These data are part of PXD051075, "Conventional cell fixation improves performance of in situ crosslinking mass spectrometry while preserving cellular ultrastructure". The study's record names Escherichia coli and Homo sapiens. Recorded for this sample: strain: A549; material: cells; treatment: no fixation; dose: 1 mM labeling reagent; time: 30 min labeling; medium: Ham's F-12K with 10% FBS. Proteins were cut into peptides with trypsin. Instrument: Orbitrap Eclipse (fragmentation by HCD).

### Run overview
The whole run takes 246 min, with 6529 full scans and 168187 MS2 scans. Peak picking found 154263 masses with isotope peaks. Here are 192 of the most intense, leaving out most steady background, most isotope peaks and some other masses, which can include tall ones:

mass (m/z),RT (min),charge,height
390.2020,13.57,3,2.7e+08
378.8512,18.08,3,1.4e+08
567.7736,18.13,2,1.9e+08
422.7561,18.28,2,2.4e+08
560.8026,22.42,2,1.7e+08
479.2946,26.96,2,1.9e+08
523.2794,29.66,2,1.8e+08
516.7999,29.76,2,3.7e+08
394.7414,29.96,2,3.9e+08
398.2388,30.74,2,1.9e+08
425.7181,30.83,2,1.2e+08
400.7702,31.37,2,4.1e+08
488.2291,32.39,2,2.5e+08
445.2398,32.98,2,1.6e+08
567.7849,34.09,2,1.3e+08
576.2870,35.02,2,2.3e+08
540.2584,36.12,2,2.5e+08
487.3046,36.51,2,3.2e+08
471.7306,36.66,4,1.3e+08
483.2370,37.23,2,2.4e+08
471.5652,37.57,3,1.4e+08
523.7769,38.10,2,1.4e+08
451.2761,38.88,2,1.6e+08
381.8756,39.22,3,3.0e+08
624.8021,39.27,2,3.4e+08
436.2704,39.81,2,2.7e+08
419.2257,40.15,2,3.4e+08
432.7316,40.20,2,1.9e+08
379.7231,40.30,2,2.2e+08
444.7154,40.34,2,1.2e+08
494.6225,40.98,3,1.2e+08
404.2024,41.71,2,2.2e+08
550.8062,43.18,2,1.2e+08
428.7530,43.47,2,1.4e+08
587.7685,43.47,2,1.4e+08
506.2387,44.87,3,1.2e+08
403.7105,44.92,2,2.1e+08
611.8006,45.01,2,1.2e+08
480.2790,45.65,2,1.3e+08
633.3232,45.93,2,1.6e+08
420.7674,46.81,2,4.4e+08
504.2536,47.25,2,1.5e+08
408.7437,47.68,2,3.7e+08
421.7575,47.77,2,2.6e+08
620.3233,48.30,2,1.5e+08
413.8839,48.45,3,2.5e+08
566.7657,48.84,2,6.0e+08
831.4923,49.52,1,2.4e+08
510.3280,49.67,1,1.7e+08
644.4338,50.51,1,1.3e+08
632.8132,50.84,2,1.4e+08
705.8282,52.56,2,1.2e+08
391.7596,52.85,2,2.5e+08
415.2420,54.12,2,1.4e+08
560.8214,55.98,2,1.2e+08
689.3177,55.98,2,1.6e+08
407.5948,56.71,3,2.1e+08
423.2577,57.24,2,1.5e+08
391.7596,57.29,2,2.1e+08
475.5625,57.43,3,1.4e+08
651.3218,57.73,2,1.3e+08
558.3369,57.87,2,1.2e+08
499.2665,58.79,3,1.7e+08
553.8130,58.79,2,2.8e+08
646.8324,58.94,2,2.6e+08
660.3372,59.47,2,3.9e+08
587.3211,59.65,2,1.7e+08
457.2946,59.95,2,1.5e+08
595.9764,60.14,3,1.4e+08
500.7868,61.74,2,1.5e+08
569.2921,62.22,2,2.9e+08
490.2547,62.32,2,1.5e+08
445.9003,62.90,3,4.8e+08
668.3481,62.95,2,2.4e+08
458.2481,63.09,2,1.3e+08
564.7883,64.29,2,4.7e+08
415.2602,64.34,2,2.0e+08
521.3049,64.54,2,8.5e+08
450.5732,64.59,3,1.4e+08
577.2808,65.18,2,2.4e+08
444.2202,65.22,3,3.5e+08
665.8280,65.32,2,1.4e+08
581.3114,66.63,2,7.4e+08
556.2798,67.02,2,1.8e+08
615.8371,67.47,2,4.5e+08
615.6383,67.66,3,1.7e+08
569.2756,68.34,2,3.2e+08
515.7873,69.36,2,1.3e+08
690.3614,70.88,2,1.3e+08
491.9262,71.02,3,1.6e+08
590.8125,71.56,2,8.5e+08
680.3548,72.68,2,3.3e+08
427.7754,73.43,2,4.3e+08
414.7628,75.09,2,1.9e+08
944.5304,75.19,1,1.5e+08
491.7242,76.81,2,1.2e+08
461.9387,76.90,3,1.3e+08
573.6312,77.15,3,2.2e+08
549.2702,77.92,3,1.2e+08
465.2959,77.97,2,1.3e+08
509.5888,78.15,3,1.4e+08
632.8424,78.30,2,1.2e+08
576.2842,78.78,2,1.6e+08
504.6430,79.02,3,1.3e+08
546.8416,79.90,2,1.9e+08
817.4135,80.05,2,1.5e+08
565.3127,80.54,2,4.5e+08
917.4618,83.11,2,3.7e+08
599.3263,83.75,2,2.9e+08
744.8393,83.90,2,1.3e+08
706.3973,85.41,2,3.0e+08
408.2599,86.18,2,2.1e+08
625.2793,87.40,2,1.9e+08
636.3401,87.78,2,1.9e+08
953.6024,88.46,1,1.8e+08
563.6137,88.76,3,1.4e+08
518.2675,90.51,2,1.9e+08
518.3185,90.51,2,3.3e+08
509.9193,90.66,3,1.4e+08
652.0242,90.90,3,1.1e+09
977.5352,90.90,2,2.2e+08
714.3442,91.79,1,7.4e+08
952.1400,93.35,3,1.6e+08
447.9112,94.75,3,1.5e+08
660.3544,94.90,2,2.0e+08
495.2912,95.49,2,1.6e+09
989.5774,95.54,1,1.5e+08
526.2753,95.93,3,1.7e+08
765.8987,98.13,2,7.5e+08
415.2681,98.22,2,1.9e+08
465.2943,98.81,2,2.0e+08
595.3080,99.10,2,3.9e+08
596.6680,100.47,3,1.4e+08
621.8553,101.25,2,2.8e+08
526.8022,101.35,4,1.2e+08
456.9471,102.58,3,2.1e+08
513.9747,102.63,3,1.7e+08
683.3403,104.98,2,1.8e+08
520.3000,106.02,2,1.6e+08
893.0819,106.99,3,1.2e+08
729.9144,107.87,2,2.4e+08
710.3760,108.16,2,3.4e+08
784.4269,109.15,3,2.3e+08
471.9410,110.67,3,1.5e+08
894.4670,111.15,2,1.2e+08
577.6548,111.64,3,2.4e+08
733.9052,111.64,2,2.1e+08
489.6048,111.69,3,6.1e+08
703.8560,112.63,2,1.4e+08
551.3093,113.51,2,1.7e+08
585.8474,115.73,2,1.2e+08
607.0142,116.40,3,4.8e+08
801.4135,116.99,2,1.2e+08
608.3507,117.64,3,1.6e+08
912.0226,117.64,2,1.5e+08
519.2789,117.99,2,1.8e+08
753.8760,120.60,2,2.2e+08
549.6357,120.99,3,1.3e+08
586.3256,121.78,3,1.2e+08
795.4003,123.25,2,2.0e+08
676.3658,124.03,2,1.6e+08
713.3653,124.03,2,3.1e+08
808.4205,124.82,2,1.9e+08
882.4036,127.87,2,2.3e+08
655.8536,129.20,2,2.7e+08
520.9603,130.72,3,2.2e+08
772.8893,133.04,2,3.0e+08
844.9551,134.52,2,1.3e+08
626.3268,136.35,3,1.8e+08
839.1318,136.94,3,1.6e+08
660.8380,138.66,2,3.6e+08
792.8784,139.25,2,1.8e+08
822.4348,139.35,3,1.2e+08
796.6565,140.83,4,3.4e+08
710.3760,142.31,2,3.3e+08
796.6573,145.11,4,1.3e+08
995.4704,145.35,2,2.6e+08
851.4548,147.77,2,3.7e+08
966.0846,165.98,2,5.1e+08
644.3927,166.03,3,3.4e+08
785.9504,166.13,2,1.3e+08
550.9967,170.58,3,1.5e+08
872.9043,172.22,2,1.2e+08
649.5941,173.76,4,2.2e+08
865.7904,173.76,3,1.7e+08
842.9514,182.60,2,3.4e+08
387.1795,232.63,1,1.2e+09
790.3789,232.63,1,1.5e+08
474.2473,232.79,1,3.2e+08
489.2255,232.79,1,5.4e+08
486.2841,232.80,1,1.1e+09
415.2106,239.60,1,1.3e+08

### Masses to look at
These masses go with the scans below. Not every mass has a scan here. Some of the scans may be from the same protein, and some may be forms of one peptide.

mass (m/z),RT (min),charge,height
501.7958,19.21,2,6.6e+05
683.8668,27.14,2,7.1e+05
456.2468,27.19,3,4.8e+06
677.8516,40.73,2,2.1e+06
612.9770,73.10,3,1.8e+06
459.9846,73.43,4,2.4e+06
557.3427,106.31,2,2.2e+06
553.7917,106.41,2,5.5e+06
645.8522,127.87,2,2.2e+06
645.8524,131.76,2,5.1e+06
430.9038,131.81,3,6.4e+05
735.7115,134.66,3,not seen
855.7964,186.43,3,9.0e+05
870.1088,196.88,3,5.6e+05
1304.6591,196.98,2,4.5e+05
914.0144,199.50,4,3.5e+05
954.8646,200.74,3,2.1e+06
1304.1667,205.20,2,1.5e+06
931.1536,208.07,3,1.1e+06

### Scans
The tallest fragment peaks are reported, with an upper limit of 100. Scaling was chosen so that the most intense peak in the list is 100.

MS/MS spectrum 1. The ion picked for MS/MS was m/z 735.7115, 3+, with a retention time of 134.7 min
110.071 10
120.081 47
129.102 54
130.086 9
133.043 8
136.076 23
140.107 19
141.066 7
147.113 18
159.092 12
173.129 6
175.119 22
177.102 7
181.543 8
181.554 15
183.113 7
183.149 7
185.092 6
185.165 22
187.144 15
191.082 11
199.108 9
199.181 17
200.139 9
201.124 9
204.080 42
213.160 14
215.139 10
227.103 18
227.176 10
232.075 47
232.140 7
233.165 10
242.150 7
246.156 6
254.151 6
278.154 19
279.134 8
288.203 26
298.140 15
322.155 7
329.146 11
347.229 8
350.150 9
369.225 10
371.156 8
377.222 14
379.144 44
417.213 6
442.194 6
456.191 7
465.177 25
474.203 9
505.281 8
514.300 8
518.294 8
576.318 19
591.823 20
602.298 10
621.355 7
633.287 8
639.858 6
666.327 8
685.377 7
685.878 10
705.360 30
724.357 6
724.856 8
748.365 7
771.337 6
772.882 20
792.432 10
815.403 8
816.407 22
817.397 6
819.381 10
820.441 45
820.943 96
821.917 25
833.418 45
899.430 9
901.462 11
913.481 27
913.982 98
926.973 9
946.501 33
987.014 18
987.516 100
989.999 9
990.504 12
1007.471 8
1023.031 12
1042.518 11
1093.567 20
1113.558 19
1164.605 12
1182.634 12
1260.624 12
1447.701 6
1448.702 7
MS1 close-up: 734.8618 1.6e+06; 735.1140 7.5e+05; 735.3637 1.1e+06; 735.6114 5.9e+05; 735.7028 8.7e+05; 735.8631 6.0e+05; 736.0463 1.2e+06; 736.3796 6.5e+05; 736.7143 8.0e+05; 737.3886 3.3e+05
Leading candidate: C(+57.02)AFWGNVEVGRDVTVPELR isolated at M+1
Probability correct: 0.65
Could also be: C(+57.02)AFWGN(+0.98)VEVGRDVTVPELR 0.10
A deamidated peptide is hard to tell from a heavier isotope of the unmodified one.
Peak labels for the leading candidate: y1 at 175.119; y2 at 288.203; y4 at 514.300; y12++ at 685.377; y15++ at 820.441; y16++ at 913.481; y17++ at 987.014; b2 at 232.075; b3 at 379.144; a1 at 133.043; a2 at 204.080; imm(F) at 120.081; imm(W) at 159.092; y12++ iso1 at 685.878; y15++ iso1 at 820.943; y16++ iso1 at 913.982; y17++ iso1 at 987.516

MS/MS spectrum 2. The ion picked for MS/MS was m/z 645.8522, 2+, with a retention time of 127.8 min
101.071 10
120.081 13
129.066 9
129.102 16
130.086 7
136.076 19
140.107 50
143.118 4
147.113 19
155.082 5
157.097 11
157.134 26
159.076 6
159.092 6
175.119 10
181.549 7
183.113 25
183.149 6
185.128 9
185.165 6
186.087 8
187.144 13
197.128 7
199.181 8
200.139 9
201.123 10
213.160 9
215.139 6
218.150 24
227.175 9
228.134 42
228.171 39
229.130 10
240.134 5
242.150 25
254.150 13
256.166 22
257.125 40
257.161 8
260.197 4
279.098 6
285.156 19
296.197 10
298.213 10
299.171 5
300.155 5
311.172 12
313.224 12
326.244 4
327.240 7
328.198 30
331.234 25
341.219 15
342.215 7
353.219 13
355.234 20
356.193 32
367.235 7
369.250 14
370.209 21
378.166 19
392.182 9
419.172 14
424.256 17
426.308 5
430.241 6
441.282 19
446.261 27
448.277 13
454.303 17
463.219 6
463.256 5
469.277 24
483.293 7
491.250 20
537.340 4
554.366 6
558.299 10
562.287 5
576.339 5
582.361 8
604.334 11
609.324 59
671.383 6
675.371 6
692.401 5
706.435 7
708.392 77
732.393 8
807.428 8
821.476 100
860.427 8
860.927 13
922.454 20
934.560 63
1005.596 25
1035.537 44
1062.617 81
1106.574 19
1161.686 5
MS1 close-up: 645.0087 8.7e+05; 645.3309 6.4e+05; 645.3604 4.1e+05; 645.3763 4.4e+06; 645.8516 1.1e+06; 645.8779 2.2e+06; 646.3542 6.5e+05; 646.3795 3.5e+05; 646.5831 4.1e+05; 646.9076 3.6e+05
Leading candidate: K(+56.03)ALDDMISTLK
Probability correct: 0.75
Peak labels: y1 at 147.113; y2 at 260.197; y4 at 448.277; y6 at 692.401; y7 at 807.428; y8 at 922.454; y9 at 1035.537; y10 at 1106.574; b2 at 256.166; b3 at 369.250; b5++ at 300.155; y1-H2O at 129.102; y1-NH3 at 130.086; y6-NH3 at 675.371; a1 at 157.134; a2 at 228.171

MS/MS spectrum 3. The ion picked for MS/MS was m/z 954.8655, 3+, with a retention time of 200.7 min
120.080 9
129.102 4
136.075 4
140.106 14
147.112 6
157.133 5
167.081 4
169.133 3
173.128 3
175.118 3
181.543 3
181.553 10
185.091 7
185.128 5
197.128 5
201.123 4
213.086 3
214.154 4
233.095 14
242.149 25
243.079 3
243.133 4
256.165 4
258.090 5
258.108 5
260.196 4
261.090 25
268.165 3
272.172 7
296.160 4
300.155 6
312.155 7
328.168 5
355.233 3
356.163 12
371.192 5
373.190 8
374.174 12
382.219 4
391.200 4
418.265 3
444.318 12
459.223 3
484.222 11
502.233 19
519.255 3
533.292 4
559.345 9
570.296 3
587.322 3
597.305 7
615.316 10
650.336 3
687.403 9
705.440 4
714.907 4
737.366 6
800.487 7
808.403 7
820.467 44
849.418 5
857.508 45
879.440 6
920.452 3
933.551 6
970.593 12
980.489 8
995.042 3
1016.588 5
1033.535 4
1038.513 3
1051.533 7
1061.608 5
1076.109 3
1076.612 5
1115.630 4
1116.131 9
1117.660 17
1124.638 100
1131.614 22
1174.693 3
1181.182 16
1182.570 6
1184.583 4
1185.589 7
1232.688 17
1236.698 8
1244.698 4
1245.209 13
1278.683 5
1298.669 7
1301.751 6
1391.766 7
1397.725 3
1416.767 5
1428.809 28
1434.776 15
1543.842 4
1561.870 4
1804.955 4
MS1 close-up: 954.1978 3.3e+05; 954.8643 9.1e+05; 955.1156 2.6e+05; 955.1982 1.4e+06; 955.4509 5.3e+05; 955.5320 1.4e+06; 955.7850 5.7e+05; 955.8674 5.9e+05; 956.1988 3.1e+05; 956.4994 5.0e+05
Leading candidate: EMIQLPGARPILDPVDFLGLQDK(+56.03)IK
Probability correct: 0.90
Peak labels: y1 at 147.112; y2 at 260.196; y3 at 444.318; y4 at 559.345; y5 at 687.403; y6 at 800.487; y7 at 857.508; y8 at 970.593; y9 at 1117.660; y10 at 1232.688; y12 at 1428.809; y12++ at 714.907; y13 at 1543.842; y19++ at 1076.109; y20++ at 1124.638; y21++ at 1181.182; y22++ at 1245.209; y23++ at 1301.751; b2 at 261.090; b3 at 374.174; b4 at 502.233; b5 at 615.316; b13 at 1434.776; y1-H2O at 129.102; y20-H2O++ at 1115.630; y20-NH3++ at 1116.131; y22-NH3++ at 1236.698; b2-H2O at 243.079; b3-H2O at 356.163; b4-H2O at 484.222; b5-H2O at 597.305; b13-H2O at 1416.767; a2 at 233.095; a5 at 587.322; PV-CO internal at 169.133; DP-CO internal at 185.091; PV internal at 197.128; DP internal at 213.086; IQ-CO internal at 214.154; IQ internal at 242.149; LPG internal at 268.165; DK(+56.03) internal at 300.155; DPV internal at 312.155; IQL internal at 355.233; MIQ internal at 373.190; PGAR internal at 382.219; PVDF internal at 459.223; imm(F) at 120.080; y19++ iso1 at 1076.612

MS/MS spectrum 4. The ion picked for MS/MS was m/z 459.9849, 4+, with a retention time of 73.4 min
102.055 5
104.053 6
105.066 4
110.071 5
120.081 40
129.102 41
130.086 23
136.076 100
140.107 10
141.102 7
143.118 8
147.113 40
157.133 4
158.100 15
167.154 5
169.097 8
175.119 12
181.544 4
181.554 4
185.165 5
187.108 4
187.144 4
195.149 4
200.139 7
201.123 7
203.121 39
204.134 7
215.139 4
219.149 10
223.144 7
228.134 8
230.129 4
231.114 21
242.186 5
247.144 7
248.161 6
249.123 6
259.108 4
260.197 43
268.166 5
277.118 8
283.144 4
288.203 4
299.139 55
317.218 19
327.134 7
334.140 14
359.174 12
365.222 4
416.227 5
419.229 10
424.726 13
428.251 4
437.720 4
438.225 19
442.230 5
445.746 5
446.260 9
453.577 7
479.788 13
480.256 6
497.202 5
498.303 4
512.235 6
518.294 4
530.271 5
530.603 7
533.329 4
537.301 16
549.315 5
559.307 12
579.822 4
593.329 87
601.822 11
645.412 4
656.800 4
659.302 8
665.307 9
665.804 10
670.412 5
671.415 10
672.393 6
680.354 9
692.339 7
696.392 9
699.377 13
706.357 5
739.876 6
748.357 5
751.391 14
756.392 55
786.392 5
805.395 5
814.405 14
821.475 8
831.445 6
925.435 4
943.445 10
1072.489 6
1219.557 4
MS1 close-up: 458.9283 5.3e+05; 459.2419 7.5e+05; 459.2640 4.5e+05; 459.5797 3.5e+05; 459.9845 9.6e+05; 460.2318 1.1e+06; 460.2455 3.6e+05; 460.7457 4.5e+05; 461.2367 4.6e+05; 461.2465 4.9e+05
Leading candidate: MVQFEEN(+0.98)GRKEIDIK
Probability correct: 0.99
Peak labels: y1 at 147.113; y2 at 260.197; y8++ at 479.788; y9++ at 537.301; y10++ at 601.822; y12++ at 739.876; b2 at 231.114; b3 at 359.174; y1-H2O at 129.102; y1-NH3 at 130.086; y2-H2O at 242.186; a2 at 203.121; imm(E) at 102.055; imm(M) at 104.053; imm(F) at 120.081

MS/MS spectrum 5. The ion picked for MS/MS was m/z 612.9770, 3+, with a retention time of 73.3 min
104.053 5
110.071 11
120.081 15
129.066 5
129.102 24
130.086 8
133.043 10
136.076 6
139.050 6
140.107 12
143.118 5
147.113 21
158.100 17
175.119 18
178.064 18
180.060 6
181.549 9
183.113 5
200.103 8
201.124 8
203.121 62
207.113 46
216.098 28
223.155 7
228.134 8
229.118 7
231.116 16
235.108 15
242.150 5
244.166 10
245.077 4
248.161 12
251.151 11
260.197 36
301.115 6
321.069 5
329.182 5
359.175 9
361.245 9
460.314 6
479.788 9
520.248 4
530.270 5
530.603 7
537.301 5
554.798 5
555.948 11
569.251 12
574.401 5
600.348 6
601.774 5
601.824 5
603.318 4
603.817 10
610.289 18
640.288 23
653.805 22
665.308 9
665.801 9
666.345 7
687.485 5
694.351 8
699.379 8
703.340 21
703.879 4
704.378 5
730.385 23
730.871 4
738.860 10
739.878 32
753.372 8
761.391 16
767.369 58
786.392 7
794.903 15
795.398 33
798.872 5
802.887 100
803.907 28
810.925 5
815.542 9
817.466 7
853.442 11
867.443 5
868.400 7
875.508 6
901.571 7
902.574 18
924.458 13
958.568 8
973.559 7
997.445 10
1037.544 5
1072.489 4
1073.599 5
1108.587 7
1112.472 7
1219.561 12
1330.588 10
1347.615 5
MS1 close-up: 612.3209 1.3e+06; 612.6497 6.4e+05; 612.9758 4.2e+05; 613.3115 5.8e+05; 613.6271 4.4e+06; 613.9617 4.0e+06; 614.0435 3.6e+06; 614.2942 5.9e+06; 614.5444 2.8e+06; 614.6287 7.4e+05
The same neutral mass as scan 4, at another charge and at about the same time. Shared peaks include scan 4's b2, b3, y1, y2, y8++, y9++, y10++ and y12++.
Leading candidate: MVQFEEN(+0.98)GRKEIDIK
Probability correct: 0.99
Peak labels: y1 at 147.113; y2 at 260.197; y8 at 958.568; y8++ at 479.788; y9 at 1073.599; y9++ at 537.301; y10++ at 601.824; y11++ at 666.345; y12++ at 739.878; y13++ at 803.907; y14++ at 853.442; b2 at 231.116; b3 at 359.175; y1-H2O at 129.102; y1-NH3 at 130.086; y12-H2O++ at 730.871; y13-H2O++ at 794.903; y13-NH3++ at 795.398; a2 at 203.121; imm(M) at 104.053; imm(F) at 120.081

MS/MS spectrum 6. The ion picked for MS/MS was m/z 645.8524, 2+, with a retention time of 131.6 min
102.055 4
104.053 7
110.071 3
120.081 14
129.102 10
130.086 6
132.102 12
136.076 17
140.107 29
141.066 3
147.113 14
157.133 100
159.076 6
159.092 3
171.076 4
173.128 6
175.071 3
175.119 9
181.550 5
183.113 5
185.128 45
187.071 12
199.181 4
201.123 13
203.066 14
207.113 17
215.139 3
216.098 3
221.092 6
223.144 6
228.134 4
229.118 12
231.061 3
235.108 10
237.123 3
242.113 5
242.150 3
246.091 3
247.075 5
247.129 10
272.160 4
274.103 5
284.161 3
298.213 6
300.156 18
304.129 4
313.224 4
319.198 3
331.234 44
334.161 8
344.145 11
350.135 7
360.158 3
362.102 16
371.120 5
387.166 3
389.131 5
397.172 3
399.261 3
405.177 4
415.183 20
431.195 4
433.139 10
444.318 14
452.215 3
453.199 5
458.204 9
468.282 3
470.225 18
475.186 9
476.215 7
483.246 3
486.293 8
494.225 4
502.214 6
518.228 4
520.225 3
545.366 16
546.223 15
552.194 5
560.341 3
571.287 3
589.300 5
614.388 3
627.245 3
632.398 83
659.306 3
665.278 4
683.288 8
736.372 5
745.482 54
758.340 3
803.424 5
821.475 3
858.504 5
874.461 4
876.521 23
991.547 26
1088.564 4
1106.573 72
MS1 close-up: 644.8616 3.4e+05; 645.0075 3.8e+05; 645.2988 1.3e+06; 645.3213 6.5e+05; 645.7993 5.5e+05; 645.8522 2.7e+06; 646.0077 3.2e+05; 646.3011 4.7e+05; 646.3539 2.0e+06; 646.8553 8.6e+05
Leading candidate: ALDDMISTLK(+56.03)K
Probability correct: 0.90
Peak labels: y1 at 147.113; y2 at 331.234; y3 at 444.318; y4 at 545.366; y5 at 632.398; y6 at 745.482; y7 at 876.521; y8 at 991.547; y9 at 1106.573; b2 at 185.128; b3 at 300.156; b4 at 415.183; b5 at 546.223; b6 at 659.306; y1-H2O at 129.102; y1-NH3 at 130.086; y2-H2O at 313.224; y5-H2O at 614.388; y7-H2O at 858.504; y9-H2O at 1088.564; b4-H2O at 397.172; a2 at 157.133; a3 at 272.160; a5 at 518.228; IS-CO internal at 173.128; IS-H2O internal at 183.113; IS internal at 201.123; DD-CO internal at 203.066; TL internal at 215.139; LD internal at 229.118; DD internal at 231.061; DM internal at 247.075; LK(+56.03) internal at 298.213; LDD internal at 344.145; DMI internal at 360.158; DDM internal at 362.102; TLK(+56.03) internal at 399.261; LDDM internal at 475.186; STLK(+56.03) internal at 486.293; imm(M) at 104.053

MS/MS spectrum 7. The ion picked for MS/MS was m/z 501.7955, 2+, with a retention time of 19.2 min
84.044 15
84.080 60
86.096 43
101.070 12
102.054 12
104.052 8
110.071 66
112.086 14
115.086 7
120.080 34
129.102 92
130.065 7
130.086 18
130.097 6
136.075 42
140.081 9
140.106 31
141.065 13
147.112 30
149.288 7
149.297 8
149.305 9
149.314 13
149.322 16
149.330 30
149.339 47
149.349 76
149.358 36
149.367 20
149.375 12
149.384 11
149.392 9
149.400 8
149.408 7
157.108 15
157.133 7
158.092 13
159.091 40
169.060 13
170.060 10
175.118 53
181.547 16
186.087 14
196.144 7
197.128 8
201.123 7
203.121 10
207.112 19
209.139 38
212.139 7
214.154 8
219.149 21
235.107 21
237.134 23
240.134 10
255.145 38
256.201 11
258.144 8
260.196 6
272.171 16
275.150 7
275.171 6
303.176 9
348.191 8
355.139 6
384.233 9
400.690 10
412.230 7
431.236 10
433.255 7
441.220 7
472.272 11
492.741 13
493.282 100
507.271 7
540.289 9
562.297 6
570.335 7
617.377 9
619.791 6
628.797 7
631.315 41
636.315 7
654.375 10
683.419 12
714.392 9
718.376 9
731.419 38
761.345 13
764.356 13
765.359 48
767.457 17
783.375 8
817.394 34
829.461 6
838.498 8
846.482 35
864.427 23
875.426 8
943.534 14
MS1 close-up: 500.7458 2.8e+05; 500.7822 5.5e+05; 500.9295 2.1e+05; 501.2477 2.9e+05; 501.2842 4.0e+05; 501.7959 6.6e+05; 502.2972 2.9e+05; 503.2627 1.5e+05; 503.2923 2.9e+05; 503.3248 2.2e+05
Leading candidate: RYIK(+56.03)NPR
Probability correct: 0.90
Peak labels: y1 at 175.118; y2 at 272.171; y4 at 570.335; y5 at 683.419; y6 at 846.482; b3 at 433.255; b4 at 617.377; b5 at 731.419; y1-H2O at 157.108; y1-NH3 at 158.092; y2-NH3 at 255.145; y6-NH3 at 829.461; b5-NH3 at 714.392; prec-NH3++ at 493.282; imm(L/I) at 86.096; imm(R-NH3) at 112.086; imm(Y) at 136.075

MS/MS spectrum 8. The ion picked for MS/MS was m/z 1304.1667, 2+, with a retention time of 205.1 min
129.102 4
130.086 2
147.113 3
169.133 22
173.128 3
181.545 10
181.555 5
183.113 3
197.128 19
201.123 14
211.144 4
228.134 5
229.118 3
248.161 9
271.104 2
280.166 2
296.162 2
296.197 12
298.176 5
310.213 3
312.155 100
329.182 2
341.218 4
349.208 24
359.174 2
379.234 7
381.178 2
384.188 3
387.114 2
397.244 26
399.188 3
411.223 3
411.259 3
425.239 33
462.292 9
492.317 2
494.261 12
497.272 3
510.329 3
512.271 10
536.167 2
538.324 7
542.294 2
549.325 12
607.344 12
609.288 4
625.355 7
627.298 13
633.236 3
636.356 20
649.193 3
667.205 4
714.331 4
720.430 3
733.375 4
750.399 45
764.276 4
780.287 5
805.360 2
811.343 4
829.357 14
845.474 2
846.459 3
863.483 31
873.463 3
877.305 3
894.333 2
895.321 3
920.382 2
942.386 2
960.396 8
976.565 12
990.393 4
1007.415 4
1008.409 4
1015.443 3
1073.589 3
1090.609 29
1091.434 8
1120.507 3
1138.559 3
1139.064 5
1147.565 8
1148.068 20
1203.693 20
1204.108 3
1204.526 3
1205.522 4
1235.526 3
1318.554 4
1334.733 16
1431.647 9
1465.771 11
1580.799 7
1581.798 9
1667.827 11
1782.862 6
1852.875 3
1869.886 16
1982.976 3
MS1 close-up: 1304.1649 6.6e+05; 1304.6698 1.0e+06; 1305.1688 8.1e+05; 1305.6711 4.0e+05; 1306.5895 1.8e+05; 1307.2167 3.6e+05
Leading candidate: ISIPVDISDSDMMLNIINSSITTK
Probability correct: 0.99
Peak labels: y1 at 147.113; y2 at 248.161; y3 at 349.208; y4 at 462.292; y5 at 549.325; y6 at 636.356; y7 at 750.399; y8 at 863.483; y9 at 976.565; y10 at 1090.609; y11 at 1203.693; y12 at 1334.733; y13 at 1465.771; y14 at 1580.799; y15 at 1667.827; y16 at 1782.862; y17 at 1869.886; y18 at 1982.976; y21++ at 1147.565; y22++ at 1204.108; b2 at 201.123; b4 at 411.259; b5 at 510.329; b6 at 625.355; y1-H2O at 129.102; y1-NH3 at 130.086; y7-NH3 at 733.375; y8-H2O at 845.474; y8-NH3 at 846.459; y10-NH3 at 1073.589; y17-NH3 at 1852.875; y21-H2O++ at 1138.559; b2-H2O at 183.113; b3-H2O at 296.197; b5-H2O at 492.317; b6-H2O at 607.344; b7-H2O at 720.430; a2 at 173.128; PV-CO internal at 169.133; PV internal at 197.128; IP internal at 211.144; LN internal at 228.134; DI internal at 229.118; SIP-H2O internal at 280.166; SIP internal at 298.176; IPV internal at 310.213; PVD internal at 312.155; LNI internal at 341.218; MLN internal at 359.174; SIPV internal at 397.244; IPVD internal at 425.239; PVDIS internal at 512.271; PVDISD internal at 627.298; y21-H2O++ iso1 at 1139.064; y21++ iso1 at 1148.068; y14 iso1 at 1581.798

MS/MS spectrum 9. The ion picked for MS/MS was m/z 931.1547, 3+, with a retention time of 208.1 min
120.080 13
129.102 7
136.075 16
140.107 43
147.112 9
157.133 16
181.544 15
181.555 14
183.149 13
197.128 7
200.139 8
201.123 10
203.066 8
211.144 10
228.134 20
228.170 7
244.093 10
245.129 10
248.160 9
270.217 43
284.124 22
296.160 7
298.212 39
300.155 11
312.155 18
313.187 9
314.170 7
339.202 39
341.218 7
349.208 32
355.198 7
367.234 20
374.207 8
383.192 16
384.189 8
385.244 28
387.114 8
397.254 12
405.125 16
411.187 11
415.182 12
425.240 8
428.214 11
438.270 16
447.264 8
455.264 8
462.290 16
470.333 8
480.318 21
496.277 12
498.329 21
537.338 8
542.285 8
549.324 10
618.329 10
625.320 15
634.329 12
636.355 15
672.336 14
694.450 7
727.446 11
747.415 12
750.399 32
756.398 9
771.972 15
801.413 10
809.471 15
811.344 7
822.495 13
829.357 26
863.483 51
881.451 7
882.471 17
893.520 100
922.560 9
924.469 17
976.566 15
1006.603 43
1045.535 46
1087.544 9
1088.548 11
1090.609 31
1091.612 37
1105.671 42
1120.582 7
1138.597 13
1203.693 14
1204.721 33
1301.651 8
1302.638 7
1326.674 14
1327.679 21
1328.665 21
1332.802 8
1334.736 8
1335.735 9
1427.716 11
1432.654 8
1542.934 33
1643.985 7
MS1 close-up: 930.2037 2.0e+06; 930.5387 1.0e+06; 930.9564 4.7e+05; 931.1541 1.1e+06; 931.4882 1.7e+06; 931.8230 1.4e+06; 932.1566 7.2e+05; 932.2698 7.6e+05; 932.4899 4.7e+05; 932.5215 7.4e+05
Against scan 8, the neutral mass is about 184.12 Da heavier. Recurring here: scan 8's y5, y6, y7, y8, y9, y10, y11 and y12. Shifted by that mass: that scan's b2 to 385.244 (b3 here), b5 to 694.450 (b6 here), b6 to 809.471 (b7 here).
Leading candidate: K(+56.03)ISIPVDISDSDMMLNIINSSITTK
Probability correct: 0.90
Peak labels: y1 at 147.112; y2 at 248.160; y3 at 349.208; y4 at 462.290; y5 at 549.324; y6 at 636.355; y7 at 750.399; y8 at 863.483; y9 at 976.566; y10 at 1090.609; y11 at 1203.693; y12 at 1334.736; b2 at 298.212; b3 at 385.244; b4 at 498.329; b6 at 694.450; b7 at 809.471; b8 at 922.560; b12 at 1326.674; y1-H2O at 129.102; b3-H2O at 367.234; b4-H2O at 480.318; a1 at 157.133; a2 at 270.217; a4 at 470.333; PVD internal at 312.155; LNI internal at 341.218; SDSD internal at 405.125; IPVD internal at 425.240; NIIN internal at 455.264; y10 iso1 at 1091.612; b12 iso1 at 1327.679; y12 iso1 at 1335.735

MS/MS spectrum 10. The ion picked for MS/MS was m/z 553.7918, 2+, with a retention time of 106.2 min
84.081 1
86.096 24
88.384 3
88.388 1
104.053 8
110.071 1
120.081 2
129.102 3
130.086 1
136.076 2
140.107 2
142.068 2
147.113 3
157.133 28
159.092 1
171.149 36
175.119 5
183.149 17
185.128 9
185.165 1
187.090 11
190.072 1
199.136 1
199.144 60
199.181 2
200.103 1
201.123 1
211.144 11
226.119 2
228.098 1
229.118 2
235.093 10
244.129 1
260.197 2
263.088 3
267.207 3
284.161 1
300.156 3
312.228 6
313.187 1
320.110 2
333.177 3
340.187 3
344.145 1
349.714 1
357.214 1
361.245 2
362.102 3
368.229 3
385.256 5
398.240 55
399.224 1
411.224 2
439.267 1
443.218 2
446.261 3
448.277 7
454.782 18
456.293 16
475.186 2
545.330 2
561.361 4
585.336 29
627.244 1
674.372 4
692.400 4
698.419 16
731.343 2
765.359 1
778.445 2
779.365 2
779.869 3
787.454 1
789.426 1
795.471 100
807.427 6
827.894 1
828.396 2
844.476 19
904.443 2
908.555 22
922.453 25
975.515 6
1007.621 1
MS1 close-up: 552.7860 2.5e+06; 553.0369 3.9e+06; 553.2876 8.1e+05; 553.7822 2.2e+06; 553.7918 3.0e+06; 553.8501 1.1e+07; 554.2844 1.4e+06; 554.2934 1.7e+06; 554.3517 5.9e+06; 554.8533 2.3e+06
Against scan 6, the neutral mass is about 184.12 Da lighter. The peaks in common include scan 6's b2, b3 and y1. Moved by the same mass: that scan's y3 to 260.197 (y2 here), y4 to 361.245 (y3 here), y5 to 448.277 (y4 here), y6 to 561.361 (y5 here), y7 to 692.400 (y6 here).
Leading candidate: ALDDMISTLK
Probability correct: 0.99
Peak labels: y1 at 147.113; y2 at 260.197; y3 at 361.245; y4 at 448.277; y5 at 561.361; y6 at 692.400; y7 at 807.427; y8 at 922.453; b2 at 185.128; b3 at 300.156; y1-H2O at 129.102; y1-NH3 at 130.086; y8-H2O at 904.443; a2 at 157.133; imm(K-NH3) at 84.081; imm(L/I) at 86.096; imm(M) at 104.053
Apparently also in the isolation window: VVLPIEAPIR (2+), giving y1 at 175.119; b2 at 199.144; b3 at 312.228; y3 at 385.256; y4 at 456.293; y5 at 585.336; y6 at 698.419; y7 at 795.471; y8 at 908.555; y9 at 1007.621

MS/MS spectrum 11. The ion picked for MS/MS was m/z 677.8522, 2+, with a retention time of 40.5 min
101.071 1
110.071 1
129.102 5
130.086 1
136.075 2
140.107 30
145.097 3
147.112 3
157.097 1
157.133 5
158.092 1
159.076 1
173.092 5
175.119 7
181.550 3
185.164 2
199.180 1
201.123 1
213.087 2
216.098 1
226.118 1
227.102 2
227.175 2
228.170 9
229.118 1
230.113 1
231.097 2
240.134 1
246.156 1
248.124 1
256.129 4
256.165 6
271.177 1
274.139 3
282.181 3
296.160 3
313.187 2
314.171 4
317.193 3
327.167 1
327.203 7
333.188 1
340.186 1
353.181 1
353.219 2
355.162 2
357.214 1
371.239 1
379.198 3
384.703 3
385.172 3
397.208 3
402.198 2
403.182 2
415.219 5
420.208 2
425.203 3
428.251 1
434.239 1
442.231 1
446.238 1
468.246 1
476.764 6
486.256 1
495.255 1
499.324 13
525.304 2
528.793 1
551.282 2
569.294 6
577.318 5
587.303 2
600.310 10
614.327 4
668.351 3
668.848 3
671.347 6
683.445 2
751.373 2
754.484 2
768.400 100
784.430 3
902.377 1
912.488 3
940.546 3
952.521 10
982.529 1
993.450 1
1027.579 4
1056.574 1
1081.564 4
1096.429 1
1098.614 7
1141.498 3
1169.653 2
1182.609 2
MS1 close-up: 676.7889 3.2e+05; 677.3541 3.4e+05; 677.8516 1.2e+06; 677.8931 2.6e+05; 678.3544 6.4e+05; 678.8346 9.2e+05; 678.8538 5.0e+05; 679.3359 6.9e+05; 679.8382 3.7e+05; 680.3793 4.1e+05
Leading candidate: TATEK(+56.03)PGPAEAAR
Probability correct: 0.90
Peak labels: y1 at 175.119; y2 at 246.156; y3 at 317.193; y4 at 446.238; y6 at 614.327; y7 at 671.347; y8 at 768.400; y8++ at 384.703; y9 at 952.521; y9++ at 476.764; y10 at 1081.564; y11 at 1182.609; b2 at 173.092; b3 at 274.139; b4 at 403.182; b5 at 587.303; y1-NH3 at 158.092; y8-NH3 at 751.373; y9-NH3++ at 468.246; b3-H2O at 256.129; b4-H2O at 385.172; b5-H2O at 569.294; a2 at 145.097; prec-H2O++ at 668.848; TE-H2O internal at 213.087; GPA internal at 226.118; TE internal at 231.097; K(+56.03)P internal at 282.181; EK(+56.03)-H2O internal at 296.160; EK(+56.03) internal at 314.171; GPAE internal at 355.162; TEK(+56.03)-H2O internal at 397.208; TEK(+56.03) internal at 415.219; ATEK(+56.03) internal at 486.256

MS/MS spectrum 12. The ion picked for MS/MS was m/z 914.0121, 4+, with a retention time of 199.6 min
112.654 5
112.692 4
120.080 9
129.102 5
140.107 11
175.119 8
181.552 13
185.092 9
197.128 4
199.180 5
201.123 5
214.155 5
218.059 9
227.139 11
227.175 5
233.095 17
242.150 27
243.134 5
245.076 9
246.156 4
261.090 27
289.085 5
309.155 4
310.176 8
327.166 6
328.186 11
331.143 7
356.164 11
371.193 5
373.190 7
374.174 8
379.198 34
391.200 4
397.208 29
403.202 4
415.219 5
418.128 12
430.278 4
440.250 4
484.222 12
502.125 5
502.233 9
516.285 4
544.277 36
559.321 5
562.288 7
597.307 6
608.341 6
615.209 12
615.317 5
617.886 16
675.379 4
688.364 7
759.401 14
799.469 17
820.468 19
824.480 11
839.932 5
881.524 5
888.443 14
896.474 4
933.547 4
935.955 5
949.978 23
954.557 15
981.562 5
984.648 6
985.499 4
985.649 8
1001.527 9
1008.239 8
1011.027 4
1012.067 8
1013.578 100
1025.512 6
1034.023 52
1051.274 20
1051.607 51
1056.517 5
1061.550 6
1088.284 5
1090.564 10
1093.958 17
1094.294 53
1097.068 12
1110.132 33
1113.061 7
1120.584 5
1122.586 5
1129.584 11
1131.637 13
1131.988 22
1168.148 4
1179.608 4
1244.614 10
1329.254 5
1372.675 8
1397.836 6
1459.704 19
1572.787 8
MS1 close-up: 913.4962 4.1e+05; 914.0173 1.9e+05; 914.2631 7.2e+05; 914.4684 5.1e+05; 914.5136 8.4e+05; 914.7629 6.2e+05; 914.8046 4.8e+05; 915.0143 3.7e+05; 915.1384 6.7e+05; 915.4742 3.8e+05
Leading candidate: EMIQLPGARPILDPVDFLGLQDK(+56.03)IK(+56.03)EVPRPR
Probability correct: 0.30
Peak labels: y1 at 175.119; y9++ at 617.886; y13++ at 824.480; y15++ at 954.557; y16++ at 1012.067; y18++ at 1110.132; y22++ at 1329.254; y26+++ at 1013.578; y27+++ at 1051.274; y28+++ at 1093.958; b2 at 261.090; b3 at 374.174; b4 at 502.233; b5 at 615.317; b3-H2O at 356.164; b4-H2O at 484.222; b5-H2O at 597.307; a2 at 233.095; MIQ internal at 373.190; imm(F) at 120.080; y27+++ iso1 at 1051.607; y28+++ iso1 at 1094.294

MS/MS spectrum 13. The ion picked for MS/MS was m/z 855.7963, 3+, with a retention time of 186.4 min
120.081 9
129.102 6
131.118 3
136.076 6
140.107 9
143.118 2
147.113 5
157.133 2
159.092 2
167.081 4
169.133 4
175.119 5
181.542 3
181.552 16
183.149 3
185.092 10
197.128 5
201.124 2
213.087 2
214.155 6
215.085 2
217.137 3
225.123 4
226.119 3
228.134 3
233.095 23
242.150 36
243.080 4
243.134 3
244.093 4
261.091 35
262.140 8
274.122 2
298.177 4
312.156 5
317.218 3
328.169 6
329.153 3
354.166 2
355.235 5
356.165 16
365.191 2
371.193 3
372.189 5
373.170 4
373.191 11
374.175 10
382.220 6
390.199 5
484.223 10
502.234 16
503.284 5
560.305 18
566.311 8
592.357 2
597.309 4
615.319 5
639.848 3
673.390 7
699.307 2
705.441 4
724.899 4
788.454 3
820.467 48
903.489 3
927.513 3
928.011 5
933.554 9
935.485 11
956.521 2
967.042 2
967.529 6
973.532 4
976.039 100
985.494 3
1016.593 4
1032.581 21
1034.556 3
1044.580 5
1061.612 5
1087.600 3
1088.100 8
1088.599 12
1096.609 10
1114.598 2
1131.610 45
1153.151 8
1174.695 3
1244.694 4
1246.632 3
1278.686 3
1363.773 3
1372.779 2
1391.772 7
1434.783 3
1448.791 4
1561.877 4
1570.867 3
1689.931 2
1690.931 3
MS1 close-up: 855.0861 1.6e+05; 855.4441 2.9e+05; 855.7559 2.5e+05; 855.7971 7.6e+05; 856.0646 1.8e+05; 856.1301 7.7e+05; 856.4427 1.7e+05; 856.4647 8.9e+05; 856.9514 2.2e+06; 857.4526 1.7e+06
Relative to scan 3, this peptide measures about 297.21 Da lighter. The peaks in common include scan 3's b2, b3, b4, b5, b13 and y1. Moved by the same mass: that scan's y4 to 262.140 (y2 here), y5 to 390.199 (y3 here), y6 to 503.284 (y4 here), y7 to 560.305 (y5 here), y8 to 673.390 (y6 here).
Leading candidate: EMIQLPGARPILDPVDFLGLQDK
Probability correct: 0.99
Peak labels: y1 at 147.113; y2 at 262.140; y3 at 390.199; y4 at 503.284; y5 at 560.305; y6 at 673.390; y8 at 935.485; y9 at 1034.556; y10 at 1131.610; y10++ at 566.311; y11 at 1246.632; y17++ at 927.513; y18++ at 976.039; y19++ at 1032.581; y20++ at 1096.609; y21++ at 1153.151; b2 at 261.091; b3 at 374.175; b4 at 502.234; b5 at 615.319; b13 at 1434.783; b20++ at 1088.599; y1-H2O at 129.102; y3-H2O at 372.189; y3-NH3 at 373.170; y18-H2O++ at 967.042; y18-NH3++ at 967.529; y20-H2O++ at 1087.600; y20-NH3++ at 1088.100; b2-H2O at 243.080; b3-H2O at 356.165; b4-H2O at 484.223; b5-H2O at 597.309; a2 at 233.095; PV-CO internal at 169.133; DP-CO internal at 185.092; PV internal at 197.128; DP internal at 213.087; IQ-CO internal at 214.155; PGA internal at 226.119; IQ internal at 242.150; QD internal at 244.093; DPV internal at 312.156; IQL internal at 355.235; MIQ internal at 373.191; PGAR internal at 382.220; PGARPI internal at 592.357; imm(F) at 120.081; y17++ iso1 at 928.011

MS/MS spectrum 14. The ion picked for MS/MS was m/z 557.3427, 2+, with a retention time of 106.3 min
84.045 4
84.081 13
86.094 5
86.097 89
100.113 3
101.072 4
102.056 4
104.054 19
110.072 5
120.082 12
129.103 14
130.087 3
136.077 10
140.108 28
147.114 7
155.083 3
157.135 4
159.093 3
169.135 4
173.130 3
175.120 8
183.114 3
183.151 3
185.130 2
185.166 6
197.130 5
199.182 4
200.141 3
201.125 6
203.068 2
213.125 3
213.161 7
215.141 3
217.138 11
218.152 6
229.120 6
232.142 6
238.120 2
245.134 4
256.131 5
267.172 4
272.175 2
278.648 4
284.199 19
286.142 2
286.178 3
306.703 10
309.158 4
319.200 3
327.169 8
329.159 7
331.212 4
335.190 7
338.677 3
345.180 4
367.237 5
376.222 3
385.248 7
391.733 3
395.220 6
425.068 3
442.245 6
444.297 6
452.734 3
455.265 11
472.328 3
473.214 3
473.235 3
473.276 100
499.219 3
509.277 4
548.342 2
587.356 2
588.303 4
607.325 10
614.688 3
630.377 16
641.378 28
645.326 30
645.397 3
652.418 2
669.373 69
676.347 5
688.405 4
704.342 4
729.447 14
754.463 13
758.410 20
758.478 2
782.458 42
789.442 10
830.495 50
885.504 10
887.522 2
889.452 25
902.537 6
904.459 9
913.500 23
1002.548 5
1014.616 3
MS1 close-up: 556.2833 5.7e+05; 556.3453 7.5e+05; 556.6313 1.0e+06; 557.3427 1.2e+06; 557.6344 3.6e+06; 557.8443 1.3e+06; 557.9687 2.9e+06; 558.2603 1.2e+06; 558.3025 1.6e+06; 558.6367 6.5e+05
Leading candidate: VK(+56.03)TVWLVGR
Probability correct: 0.90
Peak labels: y1 at 175.120; y2 at 232.142; y3 at 331.212; y4 at 444.297; y5 at 630.377; y6 at 729.447; y7 at 830.495; y8 at 1014.616; b2 at 284.199; b3 at 385.248; b2-NH3 at 267.172; b3-H2O at 367.237; prec-H2O++ at 548.342; imm(L/I) at 86.097; imm(W) at 159.093

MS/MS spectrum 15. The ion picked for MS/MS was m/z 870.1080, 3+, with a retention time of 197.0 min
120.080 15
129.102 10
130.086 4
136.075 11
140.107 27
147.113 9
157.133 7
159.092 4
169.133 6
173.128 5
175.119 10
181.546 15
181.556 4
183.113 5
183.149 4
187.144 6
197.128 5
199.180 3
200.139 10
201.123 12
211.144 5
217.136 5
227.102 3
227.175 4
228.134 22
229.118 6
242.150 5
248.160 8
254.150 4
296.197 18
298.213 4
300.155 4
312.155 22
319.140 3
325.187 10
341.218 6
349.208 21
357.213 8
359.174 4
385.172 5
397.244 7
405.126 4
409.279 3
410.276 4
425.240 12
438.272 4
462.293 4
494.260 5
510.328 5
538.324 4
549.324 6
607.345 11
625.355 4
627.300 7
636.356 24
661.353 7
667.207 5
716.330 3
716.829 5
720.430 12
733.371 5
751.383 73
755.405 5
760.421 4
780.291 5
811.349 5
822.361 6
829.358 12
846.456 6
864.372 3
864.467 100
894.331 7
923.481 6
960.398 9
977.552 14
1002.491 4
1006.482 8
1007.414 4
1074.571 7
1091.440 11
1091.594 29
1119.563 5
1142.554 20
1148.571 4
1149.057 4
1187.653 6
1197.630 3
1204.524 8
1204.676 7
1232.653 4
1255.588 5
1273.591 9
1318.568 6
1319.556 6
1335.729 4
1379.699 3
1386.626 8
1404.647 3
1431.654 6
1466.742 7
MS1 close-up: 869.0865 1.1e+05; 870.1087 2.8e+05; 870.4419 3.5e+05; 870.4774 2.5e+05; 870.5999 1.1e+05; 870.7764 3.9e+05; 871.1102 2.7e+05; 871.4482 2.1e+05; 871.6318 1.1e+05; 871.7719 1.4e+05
Compared with scan 8, this peptide measures about 0.98 Da heavier. Shared peaks include that scan's b5, b6, y1, y2, y3, y4, y5 and y6. Shifted by that mass: that scan's y7 to 751.383, y8 to 864.467, y9 to 977.552, y10 to 1091.594, y11 to 1204.676.
Leading candidate: ISIPVDISDSDMMLNIIN(+0.98)SSITTK
Probability correct: 0.99
Peak labels: y1 at 147.113; y2 at 248.160; y3 at 349.208; y4 at 462.293; y5 at 549.324; y6 at 636.356; y7 at 751.383; y8 at 864.467; y9 at 977.552; y10 at 1091.594; y11 at 1204.676; y12 at 1335.729; b2 at 201.123; b5 at 510.328; b6 at 625.355; b11 at 1142.554; b12 at 1273.591; b13 at 1404.647; y1-H2O at 129.102; y1-NH3 at 130.086; y7-H2O at 733.371; y8-H2O at 846.456; y10-NH3 at 1074.571; y11-NH3 at 1187.653; b2-H2O at 183.113; b3-H2O at 296.197; b6-H2O at 607.345; b7-H2O at 720.430; b12-H2O at 1255.588; b13-H2O at 1386.626; a2 at 173.128; PV-CO internal at 169.133; IP-CO internal at 183.149; PV internal at 197.128; II-CO internal at 199.180; LN-CO internal at 200.139; IP internal at 211.144; II internal at 227.175; LN internal at 228.134; DI internal at 229.118; PVD internal at 312.155; LNI internal at 341.218; MLN internal at 359.174; SIPV internal at 397.244; SDSD internal at 405.126; IPVD internal at 425.240; PVDISD internal at 627.300

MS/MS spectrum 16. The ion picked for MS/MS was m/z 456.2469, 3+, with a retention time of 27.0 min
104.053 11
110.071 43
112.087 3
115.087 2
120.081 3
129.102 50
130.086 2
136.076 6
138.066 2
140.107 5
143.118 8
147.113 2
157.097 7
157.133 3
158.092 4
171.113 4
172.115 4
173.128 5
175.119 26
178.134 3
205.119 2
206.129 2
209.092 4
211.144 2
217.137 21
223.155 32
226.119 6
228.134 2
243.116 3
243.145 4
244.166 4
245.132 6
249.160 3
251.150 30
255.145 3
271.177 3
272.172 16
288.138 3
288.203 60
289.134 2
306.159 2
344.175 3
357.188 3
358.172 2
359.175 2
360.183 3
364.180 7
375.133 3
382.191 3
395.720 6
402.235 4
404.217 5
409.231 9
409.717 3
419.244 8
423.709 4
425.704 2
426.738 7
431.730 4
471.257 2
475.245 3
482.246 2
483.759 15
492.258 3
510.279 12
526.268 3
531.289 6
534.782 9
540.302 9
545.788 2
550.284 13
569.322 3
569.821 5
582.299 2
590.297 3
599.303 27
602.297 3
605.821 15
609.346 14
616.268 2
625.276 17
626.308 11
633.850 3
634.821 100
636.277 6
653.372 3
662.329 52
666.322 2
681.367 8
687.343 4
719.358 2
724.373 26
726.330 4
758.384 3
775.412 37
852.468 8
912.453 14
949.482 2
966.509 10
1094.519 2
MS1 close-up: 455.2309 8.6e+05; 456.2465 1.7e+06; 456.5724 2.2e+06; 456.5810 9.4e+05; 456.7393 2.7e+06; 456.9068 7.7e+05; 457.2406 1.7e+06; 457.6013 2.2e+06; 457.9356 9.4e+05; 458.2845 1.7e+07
Leading candidate: GVMINKDVTHPR
Probability correct: 0.99
Peak labels: y1 at 175.119; y2 at 272.172; y3 at 409.231; y3++ at 205.119; y4 at 510.279; y5 at 609.346; y6 at 724.373; y7 at 852.468; y7++ at 426.738; y8 at 966.509; y8++ at 483.759; y9++ at 540.302; y10++ at 605.821; y10+++ at 404.217; b2 at 157.097; b3 at 288.138; b7 at 758.384; y1-NH3 at 158.092; y2-NH3 at 255.145; y8-NH3 at 949.482; y8-NH3++ at 475.245; a2 at 129.102; NKD internal at 358.172; MIN internal at 359.175; INKD internal at 471.257; imm(M) at 104.053; imm(H) at 110.071; imm(R-NH3) at 112.087
Apparently also in the isolation window: HLMQDLR (2+), giving b2 at 251.150; y2 at 288.203; b3 at 382.191; y4 at 531.289; b5 at 625.276; y5 at 662.329; y6 at 775.412

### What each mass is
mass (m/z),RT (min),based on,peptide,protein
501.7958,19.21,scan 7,RYIK(+56.03)NPR,CCT3
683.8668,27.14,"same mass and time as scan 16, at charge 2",GVMINKDVTHPR,CCT3
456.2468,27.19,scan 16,GVMINKDVTHPR,CCT3
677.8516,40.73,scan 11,TATEK(+56.03)PGPAEAAR,FDXR
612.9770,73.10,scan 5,MVQFEEN(+0.98)GRKEIDIK,CCT3
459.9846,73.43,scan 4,MVQFEEN(+0.98)GRKEIDIK,CCT3
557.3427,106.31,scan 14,VK(+56.03)TVWLVGR,FDXR
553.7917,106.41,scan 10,ALDDMISTLK,CCT3
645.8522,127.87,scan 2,K(+56.03)ALDDMISTLK (uncertain),"CCT3, if the peptide is right"
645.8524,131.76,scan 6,ALDDMISTLK(+56.03)K,CCT3
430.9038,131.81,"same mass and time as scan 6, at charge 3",ALDDMISTLK(+56.03)K,CCT3
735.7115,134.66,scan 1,C(+57.02)AFWGNVEVGRDVTVPELR isolated at M+1 (uncertain),"FDXR, if the peptide is right"
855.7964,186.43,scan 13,EMIQLPGARPILDPVDFLGLQDK,FDXR
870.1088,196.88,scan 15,ISIPVDISDSDMMLNIIN(+0.98)SSITTK,CCT3
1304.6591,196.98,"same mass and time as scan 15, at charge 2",ISIPVDISDSDMMLNIIN(+0.98)SSITTK,CCT3
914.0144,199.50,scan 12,EMIQLPGARPILDPVDFLGLQDK(+56.03)IK(+56.03)EVPRPR (only a guess),"FDXR, if the peptide is right"
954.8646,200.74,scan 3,EMIQLPGARPILDPVDFLGLQDK(+56.03)IK,FDXR
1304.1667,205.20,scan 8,ISIPVDISDSDMMLNIINSSITTK,CCT3
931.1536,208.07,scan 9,K(+56.03)ISIPVDISDSDMMLNIINSSITTK,CCT3

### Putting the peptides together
- Scans 3, 11, 13 and 14: 4 peptides of NADPH:adrenodoxin oxidoreductase, mitochondrial (FDXR, P22570). These scans cover residues 220-228, 243-267 and 283-295 of its 491 residues. Scans 1 and 12 may belong here too.
- Scans 4, 5, 6, 7, 8, 9, 10, 15 and 16: 7 peptides of T-complex protein 1 subunit gamma (CCT3, P49368). These scans cover residues 129-163, 182-196, 217-228 and 231-237 of its 545 residues. Scan 2 may belong here too.